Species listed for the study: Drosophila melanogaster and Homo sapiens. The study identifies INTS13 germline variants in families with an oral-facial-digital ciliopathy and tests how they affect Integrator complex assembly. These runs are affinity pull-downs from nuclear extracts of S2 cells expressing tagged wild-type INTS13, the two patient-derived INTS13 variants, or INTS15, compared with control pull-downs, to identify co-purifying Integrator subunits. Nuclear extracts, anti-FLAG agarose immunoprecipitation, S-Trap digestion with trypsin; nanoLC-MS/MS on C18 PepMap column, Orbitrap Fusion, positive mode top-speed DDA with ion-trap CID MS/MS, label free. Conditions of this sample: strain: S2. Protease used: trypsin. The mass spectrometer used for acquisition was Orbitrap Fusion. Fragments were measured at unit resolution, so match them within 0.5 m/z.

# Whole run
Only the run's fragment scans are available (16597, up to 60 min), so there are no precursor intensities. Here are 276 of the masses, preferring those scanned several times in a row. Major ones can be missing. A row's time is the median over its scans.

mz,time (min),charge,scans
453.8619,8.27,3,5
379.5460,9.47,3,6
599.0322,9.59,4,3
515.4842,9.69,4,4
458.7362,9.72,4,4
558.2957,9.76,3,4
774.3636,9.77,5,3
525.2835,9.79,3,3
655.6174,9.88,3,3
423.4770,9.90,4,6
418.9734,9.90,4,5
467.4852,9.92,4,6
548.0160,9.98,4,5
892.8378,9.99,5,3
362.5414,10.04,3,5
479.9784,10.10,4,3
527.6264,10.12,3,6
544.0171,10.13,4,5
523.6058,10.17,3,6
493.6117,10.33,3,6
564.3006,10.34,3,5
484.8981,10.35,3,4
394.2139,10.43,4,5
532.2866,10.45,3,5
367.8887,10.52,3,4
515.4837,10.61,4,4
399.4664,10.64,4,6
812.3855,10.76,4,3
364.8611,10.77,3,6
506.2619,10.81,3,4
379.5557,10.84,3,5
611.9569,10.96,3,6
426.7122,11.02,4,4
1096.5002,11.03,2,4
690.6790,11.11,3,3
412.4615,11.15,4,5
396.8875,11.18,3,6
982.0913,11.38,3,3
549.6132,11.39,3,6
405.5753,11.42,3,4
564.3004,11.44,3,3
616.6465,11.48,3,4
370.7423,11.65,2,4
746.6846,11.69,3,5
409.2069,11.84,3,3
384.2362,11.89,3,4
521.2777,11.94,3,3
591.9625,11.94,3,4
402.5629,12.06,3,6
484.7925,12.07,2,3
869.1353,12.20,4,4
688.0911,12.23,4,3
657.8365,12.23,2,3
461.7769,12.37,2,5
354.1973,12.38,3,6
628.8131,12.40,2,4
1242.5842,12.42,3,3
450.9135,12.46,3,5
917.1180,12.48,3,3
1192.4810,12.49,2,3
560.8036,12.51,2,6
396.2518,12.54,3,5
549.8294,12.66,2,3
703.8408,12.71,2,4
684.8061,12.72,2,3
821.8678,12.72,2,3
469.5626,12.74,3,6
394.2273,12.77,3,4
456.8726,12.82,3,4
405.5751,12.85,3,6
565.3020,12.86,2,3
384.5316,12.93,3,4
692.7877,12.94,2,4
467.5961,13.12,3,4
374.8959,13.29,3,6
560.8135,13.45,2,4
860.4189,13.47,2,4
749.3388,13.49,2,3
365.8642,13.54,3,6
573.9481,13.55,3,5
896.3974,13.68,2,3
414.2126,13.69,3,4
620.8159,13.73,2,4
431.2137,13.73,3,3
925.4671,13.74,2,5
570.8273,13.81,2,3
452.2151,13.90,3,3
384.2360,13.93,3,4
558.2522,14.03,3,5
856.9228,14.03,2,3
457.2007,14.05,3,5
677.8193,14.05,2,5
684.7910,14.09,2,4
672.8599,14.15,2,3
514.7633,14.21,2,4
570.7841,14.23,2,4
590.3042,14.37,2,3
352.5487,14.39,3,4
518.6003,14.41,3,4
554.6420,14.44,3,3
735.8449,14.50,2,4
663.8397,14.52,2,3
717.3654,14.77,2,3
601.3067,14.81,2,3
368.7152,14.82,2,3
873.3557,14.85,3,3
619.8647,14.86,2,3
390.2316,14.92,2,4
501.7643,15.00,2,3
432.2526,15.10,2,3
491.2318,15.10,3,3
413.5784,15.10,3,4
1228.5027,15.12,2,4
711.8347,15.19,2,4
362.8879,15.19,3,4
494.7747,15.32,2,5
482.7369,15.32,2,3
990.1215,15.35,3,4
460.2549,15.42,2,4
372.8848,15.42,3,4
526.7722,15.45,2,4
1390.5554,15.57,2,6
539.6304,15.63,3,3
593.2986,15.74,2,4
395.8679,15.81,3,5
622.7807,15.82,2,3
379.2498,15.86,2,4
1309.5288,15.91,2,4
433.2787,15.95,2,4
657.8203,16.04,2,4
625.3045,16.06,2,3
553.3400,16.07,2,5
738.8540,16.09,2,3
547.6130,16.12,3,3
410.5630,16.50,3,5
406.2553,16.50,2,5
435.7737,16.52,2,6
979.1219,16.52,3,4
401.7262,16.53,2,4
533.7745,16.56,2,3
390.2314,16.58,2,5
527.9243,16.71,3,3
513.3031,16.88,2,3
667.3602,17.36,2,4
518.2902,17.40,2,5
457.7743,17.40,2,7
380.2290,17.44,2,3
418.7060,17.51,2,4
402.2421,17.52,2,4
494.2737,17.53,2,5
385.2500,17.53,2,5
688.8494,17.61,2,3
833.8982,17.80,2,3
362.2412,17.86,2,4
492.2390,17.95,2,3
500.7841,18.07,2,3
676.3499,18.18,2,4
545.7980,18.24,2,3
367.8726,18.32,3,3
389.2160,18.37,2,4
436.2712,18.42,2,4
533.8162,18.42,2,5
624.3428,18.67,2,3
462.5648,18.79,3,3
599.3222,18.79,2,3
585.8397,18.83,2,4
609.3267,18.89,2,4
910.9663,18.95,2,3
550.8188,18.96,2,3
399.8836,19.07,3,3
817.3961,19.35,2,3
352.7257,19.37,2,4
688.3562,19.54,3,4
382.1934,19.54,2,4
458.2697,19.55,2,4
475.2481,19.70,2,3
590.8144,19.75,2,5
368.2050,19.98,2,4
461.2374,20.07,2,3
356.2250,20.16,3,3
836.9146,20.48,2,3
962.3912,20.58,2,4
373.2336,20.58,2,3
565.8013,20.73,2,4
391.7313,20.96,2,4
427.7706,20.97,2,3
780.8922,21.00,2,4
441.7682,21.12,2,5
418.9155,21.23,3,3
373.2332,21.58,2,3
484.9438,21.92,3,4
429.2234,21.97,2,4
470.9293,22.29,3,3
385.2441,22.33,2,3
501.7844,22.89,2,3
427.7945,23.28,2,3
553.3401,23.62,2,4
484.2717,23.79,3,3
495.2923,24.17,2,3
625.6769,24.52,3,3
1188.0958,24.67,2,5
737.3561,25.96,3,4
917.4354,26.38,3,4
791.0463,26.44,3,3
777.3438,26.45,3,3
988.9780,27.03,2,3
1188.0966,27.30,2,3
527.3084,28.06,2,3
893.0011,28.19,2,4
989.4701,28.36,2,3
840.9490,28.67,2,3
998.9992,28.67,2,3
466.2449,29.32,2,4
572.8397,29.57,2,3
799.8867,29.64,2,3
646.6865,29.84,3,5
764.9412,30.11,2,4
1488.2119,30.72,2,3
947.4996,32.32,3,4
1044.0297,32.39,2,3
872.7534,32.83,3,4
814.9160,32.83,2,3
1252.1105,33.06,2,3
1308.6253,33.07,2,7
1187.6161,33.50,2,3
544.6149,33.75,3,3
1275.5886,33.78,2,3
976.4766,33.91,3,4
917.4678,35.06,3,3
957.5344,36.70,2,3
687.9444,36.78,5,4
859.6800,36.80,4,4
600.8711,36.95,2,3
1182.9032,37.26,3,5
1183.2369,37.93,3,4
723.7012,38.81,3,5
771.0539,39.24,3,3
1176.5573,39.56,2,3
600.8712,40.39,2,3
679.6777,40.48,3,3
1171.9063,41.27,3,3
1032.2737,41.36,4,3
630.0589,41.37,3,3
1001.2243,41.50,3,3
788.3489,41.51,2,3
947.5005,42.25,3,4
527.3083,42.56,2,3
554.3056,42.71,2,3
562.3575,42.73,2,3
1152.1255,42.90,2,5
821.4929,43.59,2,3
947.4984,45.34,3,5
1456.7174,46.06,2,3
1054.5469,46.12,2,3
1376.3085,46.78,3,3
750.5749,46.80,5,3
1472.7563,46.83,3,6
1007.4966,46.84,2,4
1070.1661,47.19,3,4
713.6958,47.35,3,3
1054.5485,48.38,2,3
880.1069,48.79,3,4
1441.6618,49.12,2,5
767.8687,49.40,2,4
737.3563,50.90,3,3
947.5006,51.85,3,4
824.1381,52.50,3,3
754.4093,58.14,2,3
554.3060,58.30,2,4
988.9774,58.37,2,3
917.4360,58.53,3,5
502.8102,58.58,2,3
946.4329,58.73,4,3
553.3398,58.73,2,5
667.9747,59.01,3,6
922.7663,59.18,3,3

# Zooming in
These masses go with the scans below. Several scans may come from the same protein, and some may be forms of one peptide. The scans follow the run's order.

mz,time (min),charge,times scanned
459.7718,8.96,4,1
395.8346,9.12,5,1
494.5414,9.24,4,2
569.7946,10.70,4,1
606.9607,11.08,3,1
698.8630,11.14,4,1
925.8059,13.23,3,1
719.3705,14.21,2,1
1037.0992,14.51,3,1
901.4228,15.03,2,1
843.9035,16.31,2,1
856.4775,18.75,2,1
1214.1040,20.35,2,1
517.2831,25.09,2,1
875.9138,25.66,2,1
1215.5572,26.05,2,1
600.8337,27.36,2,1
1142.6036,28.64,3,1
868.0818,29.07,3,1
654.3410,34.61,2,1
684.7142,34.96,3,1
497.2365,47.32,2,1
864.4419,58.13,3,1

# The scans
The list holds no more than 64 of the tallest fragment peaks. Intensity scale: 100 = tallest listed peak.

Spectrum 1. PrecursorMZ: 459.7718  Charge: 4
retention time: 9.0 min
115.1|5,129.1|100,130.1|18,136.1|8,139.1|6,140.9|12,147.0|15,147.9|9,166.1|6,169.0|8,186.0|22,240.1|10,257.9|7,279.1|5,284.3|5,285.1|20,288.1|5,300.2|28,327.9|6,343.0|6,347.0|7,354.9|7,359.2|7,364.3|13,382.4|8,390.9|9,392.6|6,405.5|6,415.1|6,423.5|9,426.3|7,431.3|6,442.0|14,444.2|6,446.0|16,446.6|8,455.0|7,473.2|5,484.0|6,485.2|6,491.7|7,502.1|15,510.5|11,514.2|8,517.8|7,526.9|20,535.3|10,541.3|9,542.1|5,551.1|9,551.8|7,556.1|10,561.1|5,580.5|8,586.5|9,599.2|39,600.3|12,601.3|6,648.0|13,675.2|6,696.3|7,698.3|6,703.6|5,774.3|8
Peak labels: 147.0 y1; 431.3 y5; 502.1 y6; 599.2 y7; 300.2 y7²⁺; 364.3 y8²⁺; 535.3 y12²⁺; 648.0 y14²⁺; 551.1 y17³⁺; 186.0 b2; 285.1 b3; 774.3 b16²⁺; 129.1 y1-H2O; 169.0 b2-NH3; 514.2 a5; 600.3 y7 iso1
Putative peptide: GKVEKPKAEAAKPAAAAAK
Conf.: 0.99
From: Large ribosomal subunit protein eL22 (RpL22, P50887)

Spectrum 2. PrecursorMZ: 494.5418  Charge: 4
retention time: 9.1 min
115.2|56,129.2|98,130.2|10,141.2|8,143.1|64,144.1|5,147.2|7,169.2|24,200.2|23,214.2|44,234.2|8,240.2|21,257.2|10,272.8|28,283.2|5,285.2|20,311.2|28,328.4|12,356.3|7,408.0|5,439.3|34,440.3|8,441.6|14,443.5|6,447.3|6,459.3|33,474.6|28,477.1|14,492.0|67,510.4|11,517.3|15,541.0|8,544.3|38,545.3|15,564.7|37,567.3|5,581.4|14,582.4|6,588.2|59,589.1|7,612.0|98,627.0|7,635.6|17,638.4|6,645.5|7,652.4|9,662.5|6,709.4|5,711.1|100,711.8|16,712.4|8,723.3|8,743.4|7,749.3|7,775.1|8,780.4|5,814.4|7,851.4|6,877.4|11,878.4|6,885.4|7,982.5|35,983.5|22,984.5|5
Peak labels: 147.2 y1; 234.2 y2; 447.3 y5; 544.3 y6; 272.8 y6²⁺; 743.4 y8; 408.0 y9²⁺; 443.5 y10²⁺; 982.5 y11; 492.0 y11²⁺; 627.0 y14²⁺; 662.5 y15²⁺; 711.1 y16²⁺; 474.6 y16³⁺; 775.1 y17²⁺; 517.3 y17³⁺; 564.7 y19³⁺; 588.2 y20³⁺; 612.0 y21³⁺; 635.6 y22³⁺; 143.1 b2; 214.2 b3; 285.2 b4; 356.3 b5; 723.3 b9; 581.4 b14²⁺; 510.4 b18³⁺; 129.2 y1-H2O; 115.2 a2; 257.2 a4; 652.4 b8 or b16²⁺; 545.3 y6 iso1; 983.5 y11 iso1
Putative peptide: AAAAAAKPAAAKPAAAKPAAASK
Conf.: 0.99
From: Large ribosomal subunit protein eL22 (RpL22, P50887)

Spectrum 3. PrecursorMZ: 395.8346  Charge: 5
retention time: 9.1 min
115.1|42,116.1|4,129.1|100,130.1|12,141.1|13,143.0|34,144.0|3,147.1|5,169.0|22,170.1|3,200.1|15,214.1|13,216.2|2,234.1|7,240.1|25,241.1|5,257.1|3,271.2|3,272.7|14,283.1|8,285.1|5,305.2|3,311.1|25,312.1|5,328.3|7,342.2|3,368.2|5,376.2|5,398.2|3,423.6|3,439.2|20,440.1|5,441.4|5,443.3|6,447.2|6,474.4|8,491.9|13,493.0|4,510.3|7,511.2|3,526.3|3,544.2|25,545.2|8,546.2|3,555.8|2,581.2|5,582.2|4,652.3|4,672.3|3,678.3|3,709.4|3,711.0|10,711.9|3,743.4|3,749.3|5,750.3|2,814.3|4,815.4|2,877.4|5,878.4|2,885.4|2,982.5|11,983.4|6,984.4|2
The same neutral mass as scan 2, in a different charge state and at about the same time. Recurring here: that scan's y5, y6, y6²⁺, y8, y11, y11²⁺, y16²⁺ and y16³⁺.
Peak labels: 147.1 y1; 234.1 y2; 305.2 y3; 376.2 y4; 447.2 y5; 544.2 y6; 272.7 y6²⁺; 672.3 y7; 743.4 y8; 885.4 y10; 982.5 y11; 491.9 y11²⁺; 555.8 y12²⁺; 711.0 y16²⁺; 474.4 y16³⁺; 143.0 b2; 214.1 b3; 285.1 b4; 129.1 y1-H2O; 216.2 y2-H2O; 526.3 y6-H2O; 115.1 a2; 545.2 y6 iso1; 983.4 y11 iso1
Putative peptide: AAAAAAKPAAAKPAAAKPAAASK
Conf.: 0.99
From: Large ribosomal subunit protein eL22 (RpL22, P50887)

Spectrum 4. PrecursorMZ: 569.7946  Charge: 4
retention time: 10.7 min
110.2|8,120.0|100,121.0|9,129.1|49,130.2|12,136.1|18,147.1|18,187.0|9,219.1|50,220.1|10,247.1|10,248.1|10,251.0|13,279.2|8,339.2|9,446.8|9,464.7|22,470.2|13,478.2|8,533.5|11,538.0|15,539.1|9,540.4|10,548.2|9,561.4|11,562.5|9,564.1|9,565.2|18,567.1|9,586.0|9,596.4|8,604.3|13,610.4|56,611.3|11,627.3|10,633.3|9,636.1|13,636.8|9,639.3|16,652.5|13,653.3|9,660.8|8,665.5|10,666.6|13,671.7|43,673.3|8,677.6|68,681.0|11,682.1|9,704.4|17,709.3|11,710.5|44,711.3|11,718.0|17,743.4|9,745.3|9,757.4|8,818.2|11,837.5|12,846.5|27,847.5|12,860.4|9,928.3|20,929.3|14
Peak labels: 147.1 y1; 248.1 y2; 928.3 y8; 718.0 y12²⁺; 818.2 y14²⁺; 846.5 y15²⁺; 610.4 y16³⁺; 677.6 y18³⁺; 710.5 y19³⁺; 247.1 b2; 743.4 b7; 129.1 y1-H2O; 219.1 a2; 110.2 immonium H; 120.0 immonium F; 929.3 y8 iso1
Putative peptide: FVNSHGTVIQQHPQQQQATK
Conf.: 0.95
From: UpSET, isoform A (upSET, Q9VUB5)

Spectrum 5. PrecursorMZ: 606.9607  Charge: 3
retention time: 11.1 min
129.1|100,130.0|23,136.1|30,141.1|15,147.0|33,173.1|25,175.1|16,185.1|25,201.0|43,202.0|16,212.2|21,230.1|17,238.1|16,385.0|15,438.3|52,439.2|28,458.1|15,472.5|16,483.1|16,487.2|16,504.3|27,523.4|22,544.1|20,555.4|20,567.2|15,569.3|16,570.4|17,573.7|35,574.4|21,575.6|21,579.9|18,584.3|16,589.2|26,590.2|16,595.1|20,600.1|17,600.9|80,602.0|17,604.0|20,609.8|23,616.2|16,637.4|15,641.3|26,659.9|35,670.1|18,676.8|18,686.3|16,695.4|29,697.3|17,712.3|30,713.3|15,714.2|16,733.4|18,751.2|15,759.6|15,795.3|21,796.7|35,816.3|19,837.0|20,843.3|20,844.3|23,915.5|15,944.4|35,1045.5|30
Peak labels: 147.0 y1; 504.3 y4; 641.3 y5; 712.3 y6; 843.3 y7; 944.4 y8; 1045.5 y9; 523.4 y9²⁺; 573.7 y10²⁺; 609.8 y11²⁺; 659.9 y12²⁺; 795.3 y15²⁺; 230.1 b2; 438.3 b9²⁺; 129.1 y1-H2O; 487.2 y4-NH3; 695.4 y13²⁺ or y6-NH3; 837.0 b16²⁺ or y16-H2O²⁺; 600.9 p-H2O³⁺; 713.3 y6 iso1
Putative peptide: QTAEATATTTMAHTQQK
Conf.: 0.99
From: Polycomb group protein Psc (Psc, P35820)

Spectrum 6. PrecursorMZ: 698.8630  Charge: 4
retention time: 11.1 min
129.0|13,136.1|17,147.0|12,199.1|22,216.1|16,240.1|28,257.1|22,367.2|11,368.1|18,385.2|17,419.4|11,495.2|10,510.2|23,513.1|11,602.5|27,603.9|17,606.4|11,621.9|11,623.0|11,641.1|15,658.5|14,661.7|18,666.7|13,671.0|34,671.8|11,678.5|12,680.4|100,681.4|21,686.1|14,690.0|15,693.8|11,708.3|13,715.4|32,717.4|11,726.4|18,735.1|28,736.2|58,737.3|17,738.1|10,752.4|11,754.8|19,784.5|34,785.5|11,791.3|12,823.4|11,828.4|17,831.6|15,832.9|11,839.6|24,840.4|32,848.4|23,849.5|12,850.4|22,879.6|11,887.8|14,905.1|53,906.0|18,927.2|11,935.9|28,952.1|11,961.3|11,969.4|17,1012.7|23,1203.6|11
Peak labels: 147.0 y1; 850.4 y7; 1203.6 y10; 602.5 y10²⁺; 671.0 y11²⁺; 735.1 y12²⁺; 784.5 y13²⁺; 848.4 y14²⁺; 905.1 y15²⁺; 603.9 y15³⁺; 969.4 y16²⁺; 1012.7 y17²⁺; 385.2 b3; 513.1 b4; 641.1 b5; 240.1 b2-NH3; 367.2 b3-H2O; 368.1 b3-NH3; 495.2 b4-H2O; 752.4 b6-NH3; 840.4 b21³⁺ or y21-H2O³⁺
Putative peptide: QQQQQQSQLQVQHPQQPQRPPQK
Conf.: 0.99
From: Nuclear receptor coactivator 6, isoform F (Ncoa6, A8DYV5)

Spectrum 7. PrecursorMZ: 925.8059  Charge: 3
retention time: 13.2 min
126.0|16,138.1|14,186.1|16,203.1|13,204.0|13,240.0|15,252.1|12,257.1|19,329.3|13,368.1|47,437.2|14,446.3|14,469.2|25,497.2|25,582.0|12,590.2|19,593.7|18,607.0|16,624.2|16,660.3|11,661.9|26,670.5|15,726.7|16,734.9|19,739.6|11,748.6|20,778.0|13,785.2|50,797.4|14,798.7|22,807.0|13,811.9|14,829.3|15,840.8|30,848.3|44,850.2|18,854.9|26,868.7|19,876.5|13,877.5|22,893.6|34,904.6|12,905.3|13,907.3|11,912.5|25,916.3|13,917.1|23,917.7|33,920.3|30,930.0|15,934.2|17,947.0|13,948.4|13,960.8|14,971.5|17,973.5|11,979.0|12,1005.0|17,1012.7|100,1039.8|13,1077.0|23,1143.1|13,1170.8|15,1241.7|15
Against scan 6, this peptide measures about 17.03 Da lighter. Recurring here: that scan's y12²⁺, y14²⁺, y15²⁺ and y17²⁺. Moved by the same mass: scan 6's b3 to 368.1, b5 to 624.2.
Peak labels: 138.1 y2²⁺; 469.2 y4; 734.9 y12²⁺; 848.3 y14²⁺; 905.3 y15²⁺; 1012.7 y17²⁺; 1077.0 y18²⁺; 240.0 b2; 368.1 b3; 624.2 b5; 257.1 y2-H2O; 778.0 b13-H2O²⁺
Putative peptide: [Gln->pyro-Glu]-QQQQQQSQLQVQHPQQPQRPPQK
Conf.: 0.99
From: Nuclear receptor coactivator 6, isoform F (Ncoa6, A8DYV5)

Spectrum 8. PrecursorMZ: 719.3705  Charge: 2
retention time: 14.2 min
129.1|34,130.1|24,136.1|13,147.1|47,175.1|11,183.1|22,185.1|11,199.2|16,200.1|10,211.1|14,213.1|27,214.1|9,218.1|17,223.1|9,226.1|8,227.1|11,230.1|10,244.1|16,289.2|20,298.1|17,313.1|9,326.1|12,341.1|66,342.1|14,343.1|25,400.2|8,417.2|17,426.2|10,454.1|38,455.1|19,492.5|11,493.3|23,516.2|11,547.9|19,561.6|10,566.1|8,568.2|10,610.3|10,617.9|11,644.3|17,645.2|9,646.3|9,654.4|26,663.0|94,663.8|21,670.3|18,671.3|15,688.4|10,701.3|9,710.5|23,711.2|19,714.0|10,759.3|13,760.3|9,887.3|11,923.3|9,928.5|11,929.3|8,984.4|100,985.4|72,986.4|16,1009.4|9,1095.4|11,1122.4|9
Peak labels: 147.1 y1; 218.1 y2; 289.2 y3; 417.2 y4; 516.2 y5; 644.3 y6; 759.3 y7; 887.3 y8; 984.4 y9; 663.0 y12²⁺; 211.1 b2; 326.1 b3; 454.1 b4; 129.1 y1-H2O; 400.2 y4-NH3; 183.1 a2; 298.1 a3; 426.2 a4; 710.5 p-H2O²⁺; 645.2 y6 iso1; 985.4 y9 iso1
Putative peptide: LPDQPQDQVQAAK
Conf.: 0.99
From: Polycomb group protein Psc (Psc, P35820)

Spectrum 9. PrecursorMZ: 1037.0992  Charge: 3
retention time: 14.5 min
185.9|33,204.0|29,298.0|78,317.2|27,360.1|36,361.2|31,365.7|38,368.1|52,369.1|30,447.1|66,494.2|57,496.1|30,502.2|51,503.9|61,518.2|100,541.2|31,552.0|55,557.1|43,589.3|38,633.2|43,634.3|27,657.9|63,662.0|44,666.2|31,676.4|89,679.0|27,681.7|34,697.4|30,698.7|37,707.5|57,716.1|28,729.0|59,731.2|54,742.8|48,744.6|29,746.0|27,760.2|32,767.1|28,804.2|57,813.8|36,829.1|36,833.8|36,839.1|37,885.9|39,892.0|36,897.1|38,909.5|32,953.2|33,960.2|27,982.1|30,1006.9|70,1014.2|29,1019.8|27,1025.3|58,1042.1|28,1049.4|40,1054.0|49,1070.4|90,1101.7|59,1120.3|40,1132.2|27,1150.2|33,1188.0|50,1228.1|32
Peak labels: none
Putative peptide: unidentified

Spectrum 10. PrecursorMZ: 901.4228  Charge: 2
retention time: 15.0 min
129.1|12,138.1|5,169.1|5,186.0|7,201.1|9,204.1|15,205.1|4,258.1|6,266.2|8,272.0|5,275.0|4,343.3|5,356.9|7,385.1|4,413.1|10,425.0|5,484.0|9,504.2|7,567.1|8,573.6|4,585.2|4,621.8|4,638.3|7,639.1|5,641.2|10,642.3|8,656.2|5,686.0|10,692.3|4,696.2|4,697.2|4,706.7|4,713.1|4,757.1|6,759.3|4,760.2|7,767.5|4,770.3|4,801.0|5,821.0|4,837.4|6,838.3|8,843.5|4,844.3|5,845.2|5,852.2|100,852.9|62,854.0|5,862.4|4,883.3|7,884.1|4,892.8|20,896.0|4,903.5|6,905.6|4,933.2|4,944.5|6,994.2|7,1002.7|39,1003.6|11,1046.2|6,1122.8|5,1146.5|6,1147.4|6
Against scan 5, this peptide measures about 17.03 Da lighter. Recurring here: that scan's y4, y5, y7 and y8.
Peak labels: 275.0 y2; 504.2 y4; 641.2 y5; 843.5 y7; 944.5 y8; 1146.5 y10; 413.1 b4; 484.0 b5; 585.2 b6; 656.2 b7; 129.1 y1-H2O; 258.1 y2-NH3; 266.2 b3-H2O; 567.1 b6-H2O; 638.3 b7-H2O
Putative peptide: [Gln->pyro-Glu]-QTAEATATTTMAHTQQK
Conf.: 0.99
From: Polycomb group protein Psc (Psc, P35820)

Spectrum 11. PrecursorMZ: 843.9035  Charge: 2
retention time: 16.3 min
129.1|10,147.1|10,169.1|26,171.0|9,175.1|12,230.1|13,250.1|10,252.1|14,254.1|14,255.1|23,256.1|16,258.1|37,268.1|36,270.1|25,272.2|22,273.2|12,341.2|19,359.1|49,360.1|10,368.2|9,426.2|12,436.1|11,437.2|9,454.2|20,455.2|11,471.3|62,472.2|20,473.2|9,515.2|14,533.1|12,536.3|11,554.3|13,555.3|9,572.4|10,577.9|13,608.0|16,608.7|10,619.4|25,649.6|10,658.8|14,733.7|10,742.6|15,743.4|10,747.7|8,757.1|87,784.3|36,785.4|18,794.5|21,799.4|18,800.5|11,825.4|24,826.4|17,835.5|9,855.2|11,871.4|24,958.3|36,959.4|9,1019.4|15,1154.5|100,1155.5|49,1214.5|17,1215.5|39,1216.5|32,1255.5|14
Peak labels: 471.3 y4; 784.3 y7; 871.4 y8; 436.1 y8²⁺; 958.3 y9; 1154.5 y11; 577.9 y11²⁺; 1255.5 y12; 757.1 y14²⁺; 175.1 b2; 272.2 b3; 533.1 b5; 129.1 y1-H2O; 454.2 y4-NH3; 254.1 b3-H2O; 515.2 b5-H2O; 147.1 y1 or a2; 472.2 y4 iso1; 785.4 y7 iso1; 959.4 y9 iso1; 1155.5 y11 iso1
Putative peptide: SSPC[Carbamidomethyl]TPVSSPSEPNIK
Conf.: 0.99
From: Polycomb group protein Psc (Psc, P35820)

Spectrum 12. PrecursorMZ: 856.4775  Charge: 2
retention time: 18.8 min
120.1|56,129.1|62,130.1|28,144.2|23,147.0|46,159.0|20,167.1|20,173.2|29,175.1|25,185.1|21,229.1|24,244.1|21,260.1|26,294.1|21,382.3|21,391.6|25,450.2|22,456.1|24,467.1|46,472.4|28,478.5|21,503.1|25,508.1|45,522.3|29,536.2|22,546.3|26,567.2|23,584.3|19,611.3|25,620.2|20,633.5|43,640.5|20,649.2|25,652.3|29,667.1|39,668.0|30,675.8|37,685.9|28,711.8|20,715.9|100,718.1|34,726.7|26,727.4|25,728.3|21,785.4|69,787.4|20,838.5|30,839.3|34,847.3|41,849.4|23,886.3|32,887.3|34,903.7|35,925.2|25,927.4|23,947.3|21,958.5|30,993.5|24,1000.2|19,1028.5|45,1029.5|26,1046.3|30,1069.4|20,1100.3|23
Peak labels: 147.0 y1; 260.1 y2; 785.4 y7; 886.3 y8; 1028.5 y10; 685.9 y13²⁺; 229.1 b2; 927.4 b9; 129.1 y1-H2O; 567.2 b5-H2O; 727.4 a7; 847.3 p-H2O²⁺; 1029.5 y10 iso1
Putative peptide: EVIKDVAATPPTETLK
Conf.: 0.90
From: Polycomb group protein Psc (Psc, P35820)

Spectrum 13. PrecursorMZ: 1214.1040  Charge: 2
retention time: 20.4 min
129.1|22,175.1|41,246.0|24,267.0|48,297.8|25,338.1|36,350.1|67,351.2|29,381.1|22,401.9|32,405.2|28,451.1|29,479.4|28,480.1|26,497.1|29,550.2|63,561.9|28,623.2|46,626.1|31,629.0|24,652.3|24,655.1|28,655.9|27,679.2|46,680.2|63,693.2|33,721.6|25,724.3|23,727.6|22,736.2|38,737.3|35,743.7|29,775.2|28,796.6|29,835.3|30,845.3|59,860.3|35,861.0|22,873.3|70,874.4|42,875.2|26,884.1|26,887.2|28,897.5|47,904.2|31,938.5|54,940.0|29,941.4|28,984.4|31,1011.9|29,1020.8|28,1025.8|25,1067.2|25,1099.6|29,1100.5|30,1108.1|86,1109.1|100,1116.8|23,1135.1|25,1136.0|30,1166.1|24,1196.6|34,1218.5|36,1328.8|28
Peak labels: 175.1 y1; 338.1 y2; 623.2 y5; 724.3 y6; 938.5 y8; 1108.1 y19²⁺; 350.1 b3; 550.2 b5; 679.2 b6; 736.2 b7; 873.3 b8; 1099.6 b10; 451.1 a4; 845.3 a8; 874.4 b8 iso1
Putative peptide: VLHEAEGHIITC[Carbamidomethyl]ETITGEVYR
Conf.: 0.99
From: Small nuclear ribonucleoprotein Sm D3 (SmD3, O44437)

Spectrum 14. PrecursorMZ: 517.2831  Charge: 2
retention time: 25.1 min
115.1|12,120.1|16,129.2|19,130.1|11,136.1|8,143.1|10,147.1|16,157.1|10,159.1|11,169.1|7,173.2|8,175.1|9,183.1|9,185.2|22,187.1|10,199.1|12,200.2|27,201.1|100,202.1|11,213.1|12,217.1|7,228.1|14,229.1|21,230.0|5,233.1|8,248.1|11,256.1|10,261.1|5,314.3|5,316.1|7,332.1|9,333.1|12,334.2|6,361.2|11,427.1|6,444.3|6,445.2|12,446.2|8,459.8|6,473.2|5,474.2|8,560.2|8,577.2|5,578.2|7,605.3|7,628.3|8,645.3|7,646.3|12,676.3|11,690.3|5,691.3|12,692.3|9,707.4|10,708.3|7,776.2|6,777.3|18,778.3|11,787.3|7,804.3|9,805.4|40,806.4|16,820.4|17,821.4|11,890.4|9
Peak labels: 147.1 y1; 248.1 y2; 361.2 y3; 474.2 y4; 605.3 y5; 676.3 y6; 805.4 y7; 459.8 y8²⁺; 229.1 b2; 560.2 b5; 129.2 y1-H2O; 201.1 a2; 645.3 a6; 806.4 y7 iso1
Putative peptide: DIEAMIITK
Conf.: 0.99
From: DNA repair protein RAD50 (rad50, Q9W252)

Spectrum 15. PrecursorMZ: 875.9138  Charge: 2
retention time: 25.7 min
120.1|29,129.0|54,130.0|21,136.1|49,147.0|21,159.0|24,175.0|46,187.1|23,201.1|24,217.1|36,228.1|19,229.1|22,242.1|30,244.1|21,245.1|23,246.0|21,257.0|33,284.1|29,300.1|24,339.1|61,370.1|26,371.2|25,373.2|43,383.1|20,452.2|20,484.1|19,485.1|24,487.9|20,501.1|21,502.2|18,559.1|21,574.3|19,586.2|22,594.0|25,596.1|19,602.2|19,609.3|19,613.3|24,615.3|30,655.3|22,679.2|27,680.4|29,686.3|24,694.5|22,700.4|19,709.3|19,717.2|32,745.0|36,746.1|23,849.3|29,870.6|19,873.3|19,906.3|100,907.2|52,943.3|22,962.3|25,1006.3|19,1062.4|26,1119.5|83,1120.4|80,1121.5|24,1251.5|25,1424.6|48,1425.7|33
Peak labels: 175.0 y1; 679.2 y5; 849.3 y7; 906.3 y8; 1062.4 y10; 1119.5 y11; 245.1 b2; 373.2 b3; 501.1 b4; 484.1 b4-NH3; 615.3 b5-NH3; 217.1 a2; 907.2 y8 iso1
Putative peptide: MLQQMGGVGGIQNMMR
Conf.: 0.99
From: Signal recognition particle 54 kDa protein (Srp54k, Q9V3D9)

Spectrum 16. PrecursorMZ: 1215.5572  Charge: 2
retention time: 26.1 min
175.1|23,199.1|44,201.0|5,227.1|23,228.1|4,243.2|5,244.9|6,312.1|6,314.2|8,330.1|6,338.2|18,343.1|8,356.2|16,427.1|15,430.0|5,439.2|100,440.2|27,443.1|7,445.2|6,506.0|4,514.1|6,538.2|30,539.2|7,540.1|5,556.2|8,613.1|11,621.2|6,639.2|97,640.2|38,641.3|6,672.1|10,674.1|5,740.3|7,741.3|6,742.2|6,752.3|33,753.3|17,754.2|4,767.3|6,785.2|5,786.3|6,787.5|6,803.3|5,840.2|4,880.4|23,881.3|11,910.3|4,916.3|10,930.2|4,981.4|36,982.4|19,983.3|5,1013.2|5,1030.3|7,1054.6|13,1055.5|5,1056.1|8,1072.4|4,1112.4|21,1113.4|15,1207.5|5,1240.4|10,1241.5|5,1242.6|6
Peak labels: 175.1 y1; 439.2 y3; 538.2 y4; 639.2 y5; 752.3 y6; 880.4 y7; 981.4 y8; 1112.4 y9; 1240.4 y10; 227.1 b2; 356.2 b3; 427.1 b4; 556.2 b5; 785.2 b7; 916.3 b8; 1030.3 b9; 767.3 b7-H2O; 199.1 a2; 338.2 b3-H2O or y2; 440.2 y3 iso1; 539.2 y4 iso1; 640.2 y5 iso1; 753.3 y6 iso1; 881.3 y7 iso1; 982.4 y8 iso1; 1113.4 y9 iso1; 1241.5 y10 iso1
Putative peptide: LIEAEDNMNC[Carbamidomethyl]QMTQITVTYR
Conf.: 0.99
From: Small nuclear ribonucleoprotein Sm D3 (SmD3, O44437)

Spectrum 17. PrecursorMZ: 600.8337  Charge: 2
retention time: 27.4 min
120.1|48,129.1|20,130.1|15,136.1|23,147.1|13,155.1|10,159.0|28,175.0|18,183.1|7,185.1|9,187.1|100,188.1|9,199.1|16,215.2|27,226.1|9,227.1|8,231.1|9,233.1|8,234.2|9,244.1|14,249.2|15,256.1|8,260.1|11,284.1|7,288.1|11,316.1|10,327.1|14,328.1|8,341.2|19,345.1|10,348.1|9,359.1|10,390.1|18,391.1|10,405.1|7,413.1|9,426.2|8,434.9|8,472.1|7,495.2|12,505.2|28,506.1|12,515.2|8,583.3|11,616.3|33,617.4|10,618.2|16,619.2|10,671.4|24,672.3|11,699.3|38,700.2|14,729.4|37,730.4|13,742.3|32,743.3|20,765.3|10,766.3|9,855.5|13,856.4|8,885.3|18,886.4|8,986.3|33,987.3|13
Peak labels: 175.0 y1; 515.2 y4; 616.3 y5; 729.4 y6; 244.1 b2; 359.1 b3; 472.1 b4; 226.1 b2-H2O; 341.2 b3-H2O; 617.4 y5 iso1; 730.4 y6 iso1
Putative peptide: ENDIITLLNR
Conf.: 0.90
From: Endophilin-A (EndoA, Q8T390)

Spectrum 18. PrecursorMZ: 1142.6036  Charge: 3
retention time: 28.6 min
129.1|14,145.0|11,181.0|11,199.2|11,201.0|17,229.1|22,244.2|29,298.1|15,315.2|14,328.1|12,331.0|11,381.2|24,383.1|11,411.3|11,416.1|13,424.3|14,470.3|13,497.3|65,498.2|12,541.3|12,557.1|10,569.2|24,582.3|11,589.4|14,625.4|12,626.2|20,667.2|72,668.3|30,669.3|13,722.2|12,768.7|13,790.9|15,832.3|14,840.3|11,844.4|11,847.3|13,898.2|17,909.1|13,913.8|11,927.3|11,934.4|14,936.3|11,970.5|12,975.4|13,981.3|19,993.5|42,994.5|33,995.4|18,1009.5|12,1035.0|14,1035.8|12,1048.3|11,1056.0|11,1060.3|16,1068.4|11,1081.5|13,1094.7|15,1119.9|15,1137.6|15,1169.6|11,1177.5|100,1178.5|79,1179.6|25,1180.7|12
Peak labels: 331.0 y3; 667.2 y7; 993.5 y11; 497.3 y11²⁺; 1177.5 y13; 589.4 y13²⁺; 315.2 b4; 416.1 b5; 129.1 y1-H2O; 909.1 b20-H2O²⁺; 145.0 a2; 244.2 y2 or b3; 668.3 y7 iso1; 994.5 y11 iso1; 1178.5 y13 iso1
Putative peptide: TAAATGGGGPVEGELKPMLPTVTLPSPGATPPAASPK
Conf.: 0.90
From: Polycomb group protein Psc (Psc, P35820)

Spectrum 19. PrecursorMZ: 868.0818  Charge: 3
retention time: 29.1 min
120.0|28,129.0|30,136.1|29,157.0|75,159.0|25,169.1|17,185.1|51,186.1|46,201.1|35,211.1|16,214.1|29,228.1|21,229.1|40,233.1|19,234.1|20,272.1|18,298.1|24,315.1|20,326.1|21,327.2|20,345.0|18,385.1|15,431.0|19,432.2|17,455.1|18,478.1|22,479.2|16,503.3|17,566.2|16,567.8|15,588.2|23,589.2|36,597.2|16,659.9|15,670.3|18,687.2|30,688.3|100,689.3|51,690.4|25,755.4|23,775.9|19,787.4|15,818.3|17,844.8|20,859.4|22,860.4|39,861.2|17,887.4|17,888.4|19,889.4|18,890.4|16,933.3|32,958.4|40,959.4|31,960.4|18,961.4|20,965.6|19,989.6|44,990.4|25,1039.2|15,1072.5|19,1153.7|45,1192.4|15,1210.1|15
Peak labels: 234.1 y2; 478.1 y4; 688.3 y6; 961.4 y8; 859.4 y14²⁺; 933.3 y15²⁺; 989.6 y16²⁺; 1039.2 y17²⁺; 185.1 b2; 298.1 b3; 129.0 y1-H2O; 670.3 y6-H2O; 157.0 a2; 345.0 y3-H2O or y6²⁺; 120.0 immonium F; 159.0 immonium W; 689.3 y6 iso1
Putative peptide: AIINNVLFC[Carbamidomethyl]HQEDSSWPLDESK
Conf.: 0.90
From: DNA repair protein RAD50 (rad50, Q9W252)

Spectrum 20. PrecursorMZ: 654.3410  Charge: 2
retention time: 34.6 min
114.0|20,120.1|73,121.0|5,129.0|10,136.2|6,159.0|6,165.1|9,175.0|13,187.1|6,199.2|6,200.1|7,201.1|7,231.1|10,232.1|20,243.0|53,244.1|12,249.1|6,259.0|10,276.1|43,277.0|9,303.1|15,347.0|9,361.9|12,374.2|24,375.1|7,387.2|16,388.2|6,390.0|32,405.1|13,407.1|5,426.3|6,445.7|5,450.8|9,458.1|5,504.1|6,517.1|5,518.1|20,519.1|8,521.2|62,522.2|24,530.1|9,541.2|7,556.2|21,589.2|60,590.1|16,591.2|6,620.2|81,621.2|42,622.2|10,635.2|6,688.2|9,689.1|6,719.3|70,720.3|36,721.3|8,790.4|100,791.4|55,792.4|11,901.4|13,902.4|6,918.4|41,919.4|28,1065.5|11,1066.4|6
Peak labels: 175.0 y1; 232.1 y2; 303.1 y3; 374.2 y4; 521.2 y5; 620.2 y6; 719.3 y7; 790.4 y8; 918.4 y9; 1065.5 y10; 114.0 b1; 243.0 b2; 390.0 b3; 518.1 b4; 589.2 b5; 688.2 b6; 504.1 y5-NH3; 901.4 y9-NH3; 120.1 immonium F; 375.1 y4 iso1; 519.1 b4 iso1; 522.2 y5 iso1; 590.1 b5 iso1; 621.2 y6 iso1; 720.3 y7 iso1; 791.4 y8 iso1; 902.4 y9-NH3 iso1; 919.4 y9 iso1; 1066.4 y10 iso1
Putative peptide: [Acetyl]-AEFQAVVFAAGR
Conf.: 0.99
From: Translation initiation factor eIF2B subunit gamma (eIF2B-gamma-RA, Q95SC4)

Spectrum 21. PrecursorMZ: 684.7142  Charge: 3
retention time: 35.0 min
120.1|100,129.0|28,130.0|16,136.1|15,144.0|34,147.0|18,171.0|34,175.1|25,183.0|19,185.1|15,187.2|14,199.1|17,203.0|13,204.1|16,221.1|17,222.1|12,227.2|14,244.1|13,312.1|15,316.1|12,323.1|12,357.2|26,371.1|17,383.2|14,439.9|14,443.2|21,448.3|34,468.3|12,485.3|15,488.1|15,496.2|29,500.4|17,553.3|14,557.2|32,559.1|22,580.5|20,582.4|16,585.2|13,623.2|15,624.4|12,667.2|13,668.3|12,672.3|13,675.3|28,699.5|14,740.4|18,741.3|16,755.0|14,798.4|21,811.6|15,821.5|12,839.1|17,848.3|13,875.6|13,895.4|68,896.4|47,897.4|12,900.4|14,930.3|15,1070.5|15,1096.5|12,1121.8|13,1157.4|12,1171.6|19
Peak labels: 147.0 y1; 204.1 y2; 443.2 y5; 557.2 y6; 798.4 y8; 895.4 y9; 448.3 y9²⁺; 312.1 b3; 496.2 b5; 740.4 b7; 129.0 y1-H2O; 667.2 y7-H2O; 675.3 b13-H2O²⁺; 183.0 a2; 120.1 immonium F
Putative peptide: LPTLAPFVGFNPLQNPAAGK
Conf.: 0.99
From: Polycomb group protein Psc (Psc, P35820)

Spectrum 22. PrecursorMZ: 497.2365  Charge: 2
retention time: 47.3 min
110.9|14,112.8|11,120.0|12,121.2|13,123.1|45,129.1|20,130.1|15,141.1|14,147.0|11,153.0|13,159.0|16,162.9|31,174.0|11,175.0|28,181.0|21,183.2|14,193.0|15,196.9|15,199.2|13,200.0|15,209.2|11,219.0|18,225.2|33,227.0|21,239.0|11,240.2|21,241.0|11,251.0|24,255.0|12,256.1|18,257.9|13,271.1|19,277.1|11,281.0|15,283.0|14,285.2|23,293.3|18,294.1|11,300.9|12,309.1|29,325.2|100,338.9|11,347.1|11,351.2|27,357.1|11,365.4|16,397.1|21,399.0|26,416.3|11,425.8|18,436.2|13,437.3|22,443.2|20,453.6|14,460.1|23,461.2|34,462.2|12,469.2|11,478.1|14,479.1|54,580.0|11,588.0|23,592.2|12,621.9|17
Peak labels: none
Putative peptide: not identified

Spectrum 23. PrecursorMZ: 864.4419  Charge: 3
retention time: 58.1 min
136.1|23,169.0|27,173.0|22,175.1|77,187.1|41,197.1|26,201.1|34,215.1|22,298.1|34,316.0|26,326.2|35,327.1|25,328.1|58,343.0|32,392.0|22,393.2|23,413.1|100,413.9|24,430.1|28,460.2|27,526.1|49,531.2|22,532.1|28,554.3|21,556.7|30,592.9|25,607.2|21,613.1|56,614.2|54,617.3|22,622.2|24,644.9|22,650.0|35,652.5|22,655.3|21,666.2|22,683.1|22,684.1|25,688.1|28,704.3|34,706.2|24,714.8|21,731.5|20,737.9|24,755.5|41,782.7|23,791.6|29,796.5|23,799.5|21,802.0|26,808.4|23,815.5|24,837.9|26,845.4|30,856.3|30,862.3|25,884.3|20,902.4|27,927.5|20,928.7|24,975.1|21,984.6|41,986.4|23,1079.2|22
Peak labels: none
Putative peptide: none found

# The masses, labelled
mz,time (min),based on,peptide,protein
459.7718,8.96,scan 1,GKVEKPKAEAAKPAAAAAK,RpL22
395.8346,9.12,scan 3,AAAAAAKPAAAKPAAAKPAAASK,RpL22
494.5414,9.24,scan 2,AAAAAAKPAAAKPAAAKPAAASK,RpL22
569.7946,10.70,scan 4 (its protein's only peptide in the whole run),FVNSHGTVIQQHPQQQQATK,upSET (rests on one peptide)
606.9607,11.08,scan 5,QTAEATATTTMAHTQQK,Psc
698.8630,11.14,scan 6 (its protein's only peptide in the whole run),QQQQQQSQLQVQHPQQPQRPPQK,Ncoa6 (rests on one peptide)
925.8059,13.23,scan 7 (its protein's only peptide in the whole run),[Gln->pyro-Glu]-QQQQQQSQLQVQHPQQPQRPPQK,Ncoa6 (rests on one peptide)
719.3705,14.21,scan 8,LPDQPQDQVQAAK,Psc
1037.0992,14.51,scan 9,unknown,-
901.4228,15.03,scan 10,[Gln->pyro-Glu]-QTAEATATTTMAHTQQK,Psc
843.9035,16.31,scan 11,SSPC[Carbamidomethyl]TPVSSPSEPNIK,Psc
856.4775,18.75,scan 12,EVIKDVAATPPTETLK,Psc
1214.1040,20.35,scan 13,VLHEAEGHIITC[Carbamidomethyl]ETITGEVYR,SmD3
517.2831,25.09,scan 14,DIEAMIITK,rad50
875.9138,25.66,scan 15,MLQQMGGVGGIQNMMR,Srp54k
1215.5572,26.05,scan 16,LIEAEDNMNC[Carbamidomethyl]QMTQITVTYR,SmD3
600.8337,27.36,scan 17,ENDIITLLNR,EndoA
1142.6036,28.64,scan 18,TAAATGGGGPVEGELKPMLPTVTLPSPGATPPAASPK,Psc
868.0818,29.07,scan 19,AIINNVLFC[Carbamidomethyl]HQEDSSWPLDESK,rad50
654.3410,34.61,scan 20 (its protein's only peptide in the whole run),[Acetyl]-AEFQAVVFAAGR,eIF2B-gamma-RA (rests on one peptide)
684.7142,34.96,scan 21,LPTLAPFVGFNPLQNPAAGK,Psc
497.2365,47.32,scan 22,unknown,-
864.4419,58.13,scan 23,unknown,-

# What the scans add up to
- Scans 1, 2 and 3: 2 peptides of Large ribosomal subunit protein eL22 (RpL22, P50887). These scans cover residues 33-51 and 65-87 of its 299 residues.
- Scans 5, 8, 10, 11, 12, 18 and 21: 6 peptides of Polycomb group protein Psc (Psc, P35820). These scans cover residues 18-34, 536-551, 578-593, 1150-1162, 1316-1335 and 1510-1546 of its 1601 residues.
- Scans 13 and 16: 2 peptides of Small nuclear ribonucleoprotein Sm D3 (SmD3, O44437). These scans cover residues 9-29 and 32-51 of its 151 residues.
- Scans 14 and 19: 2 peptides of DNA repair protein RAD50 (rad50, Q9W252). These scans cover residues 156-177 and 406-414 of its 1318 residues.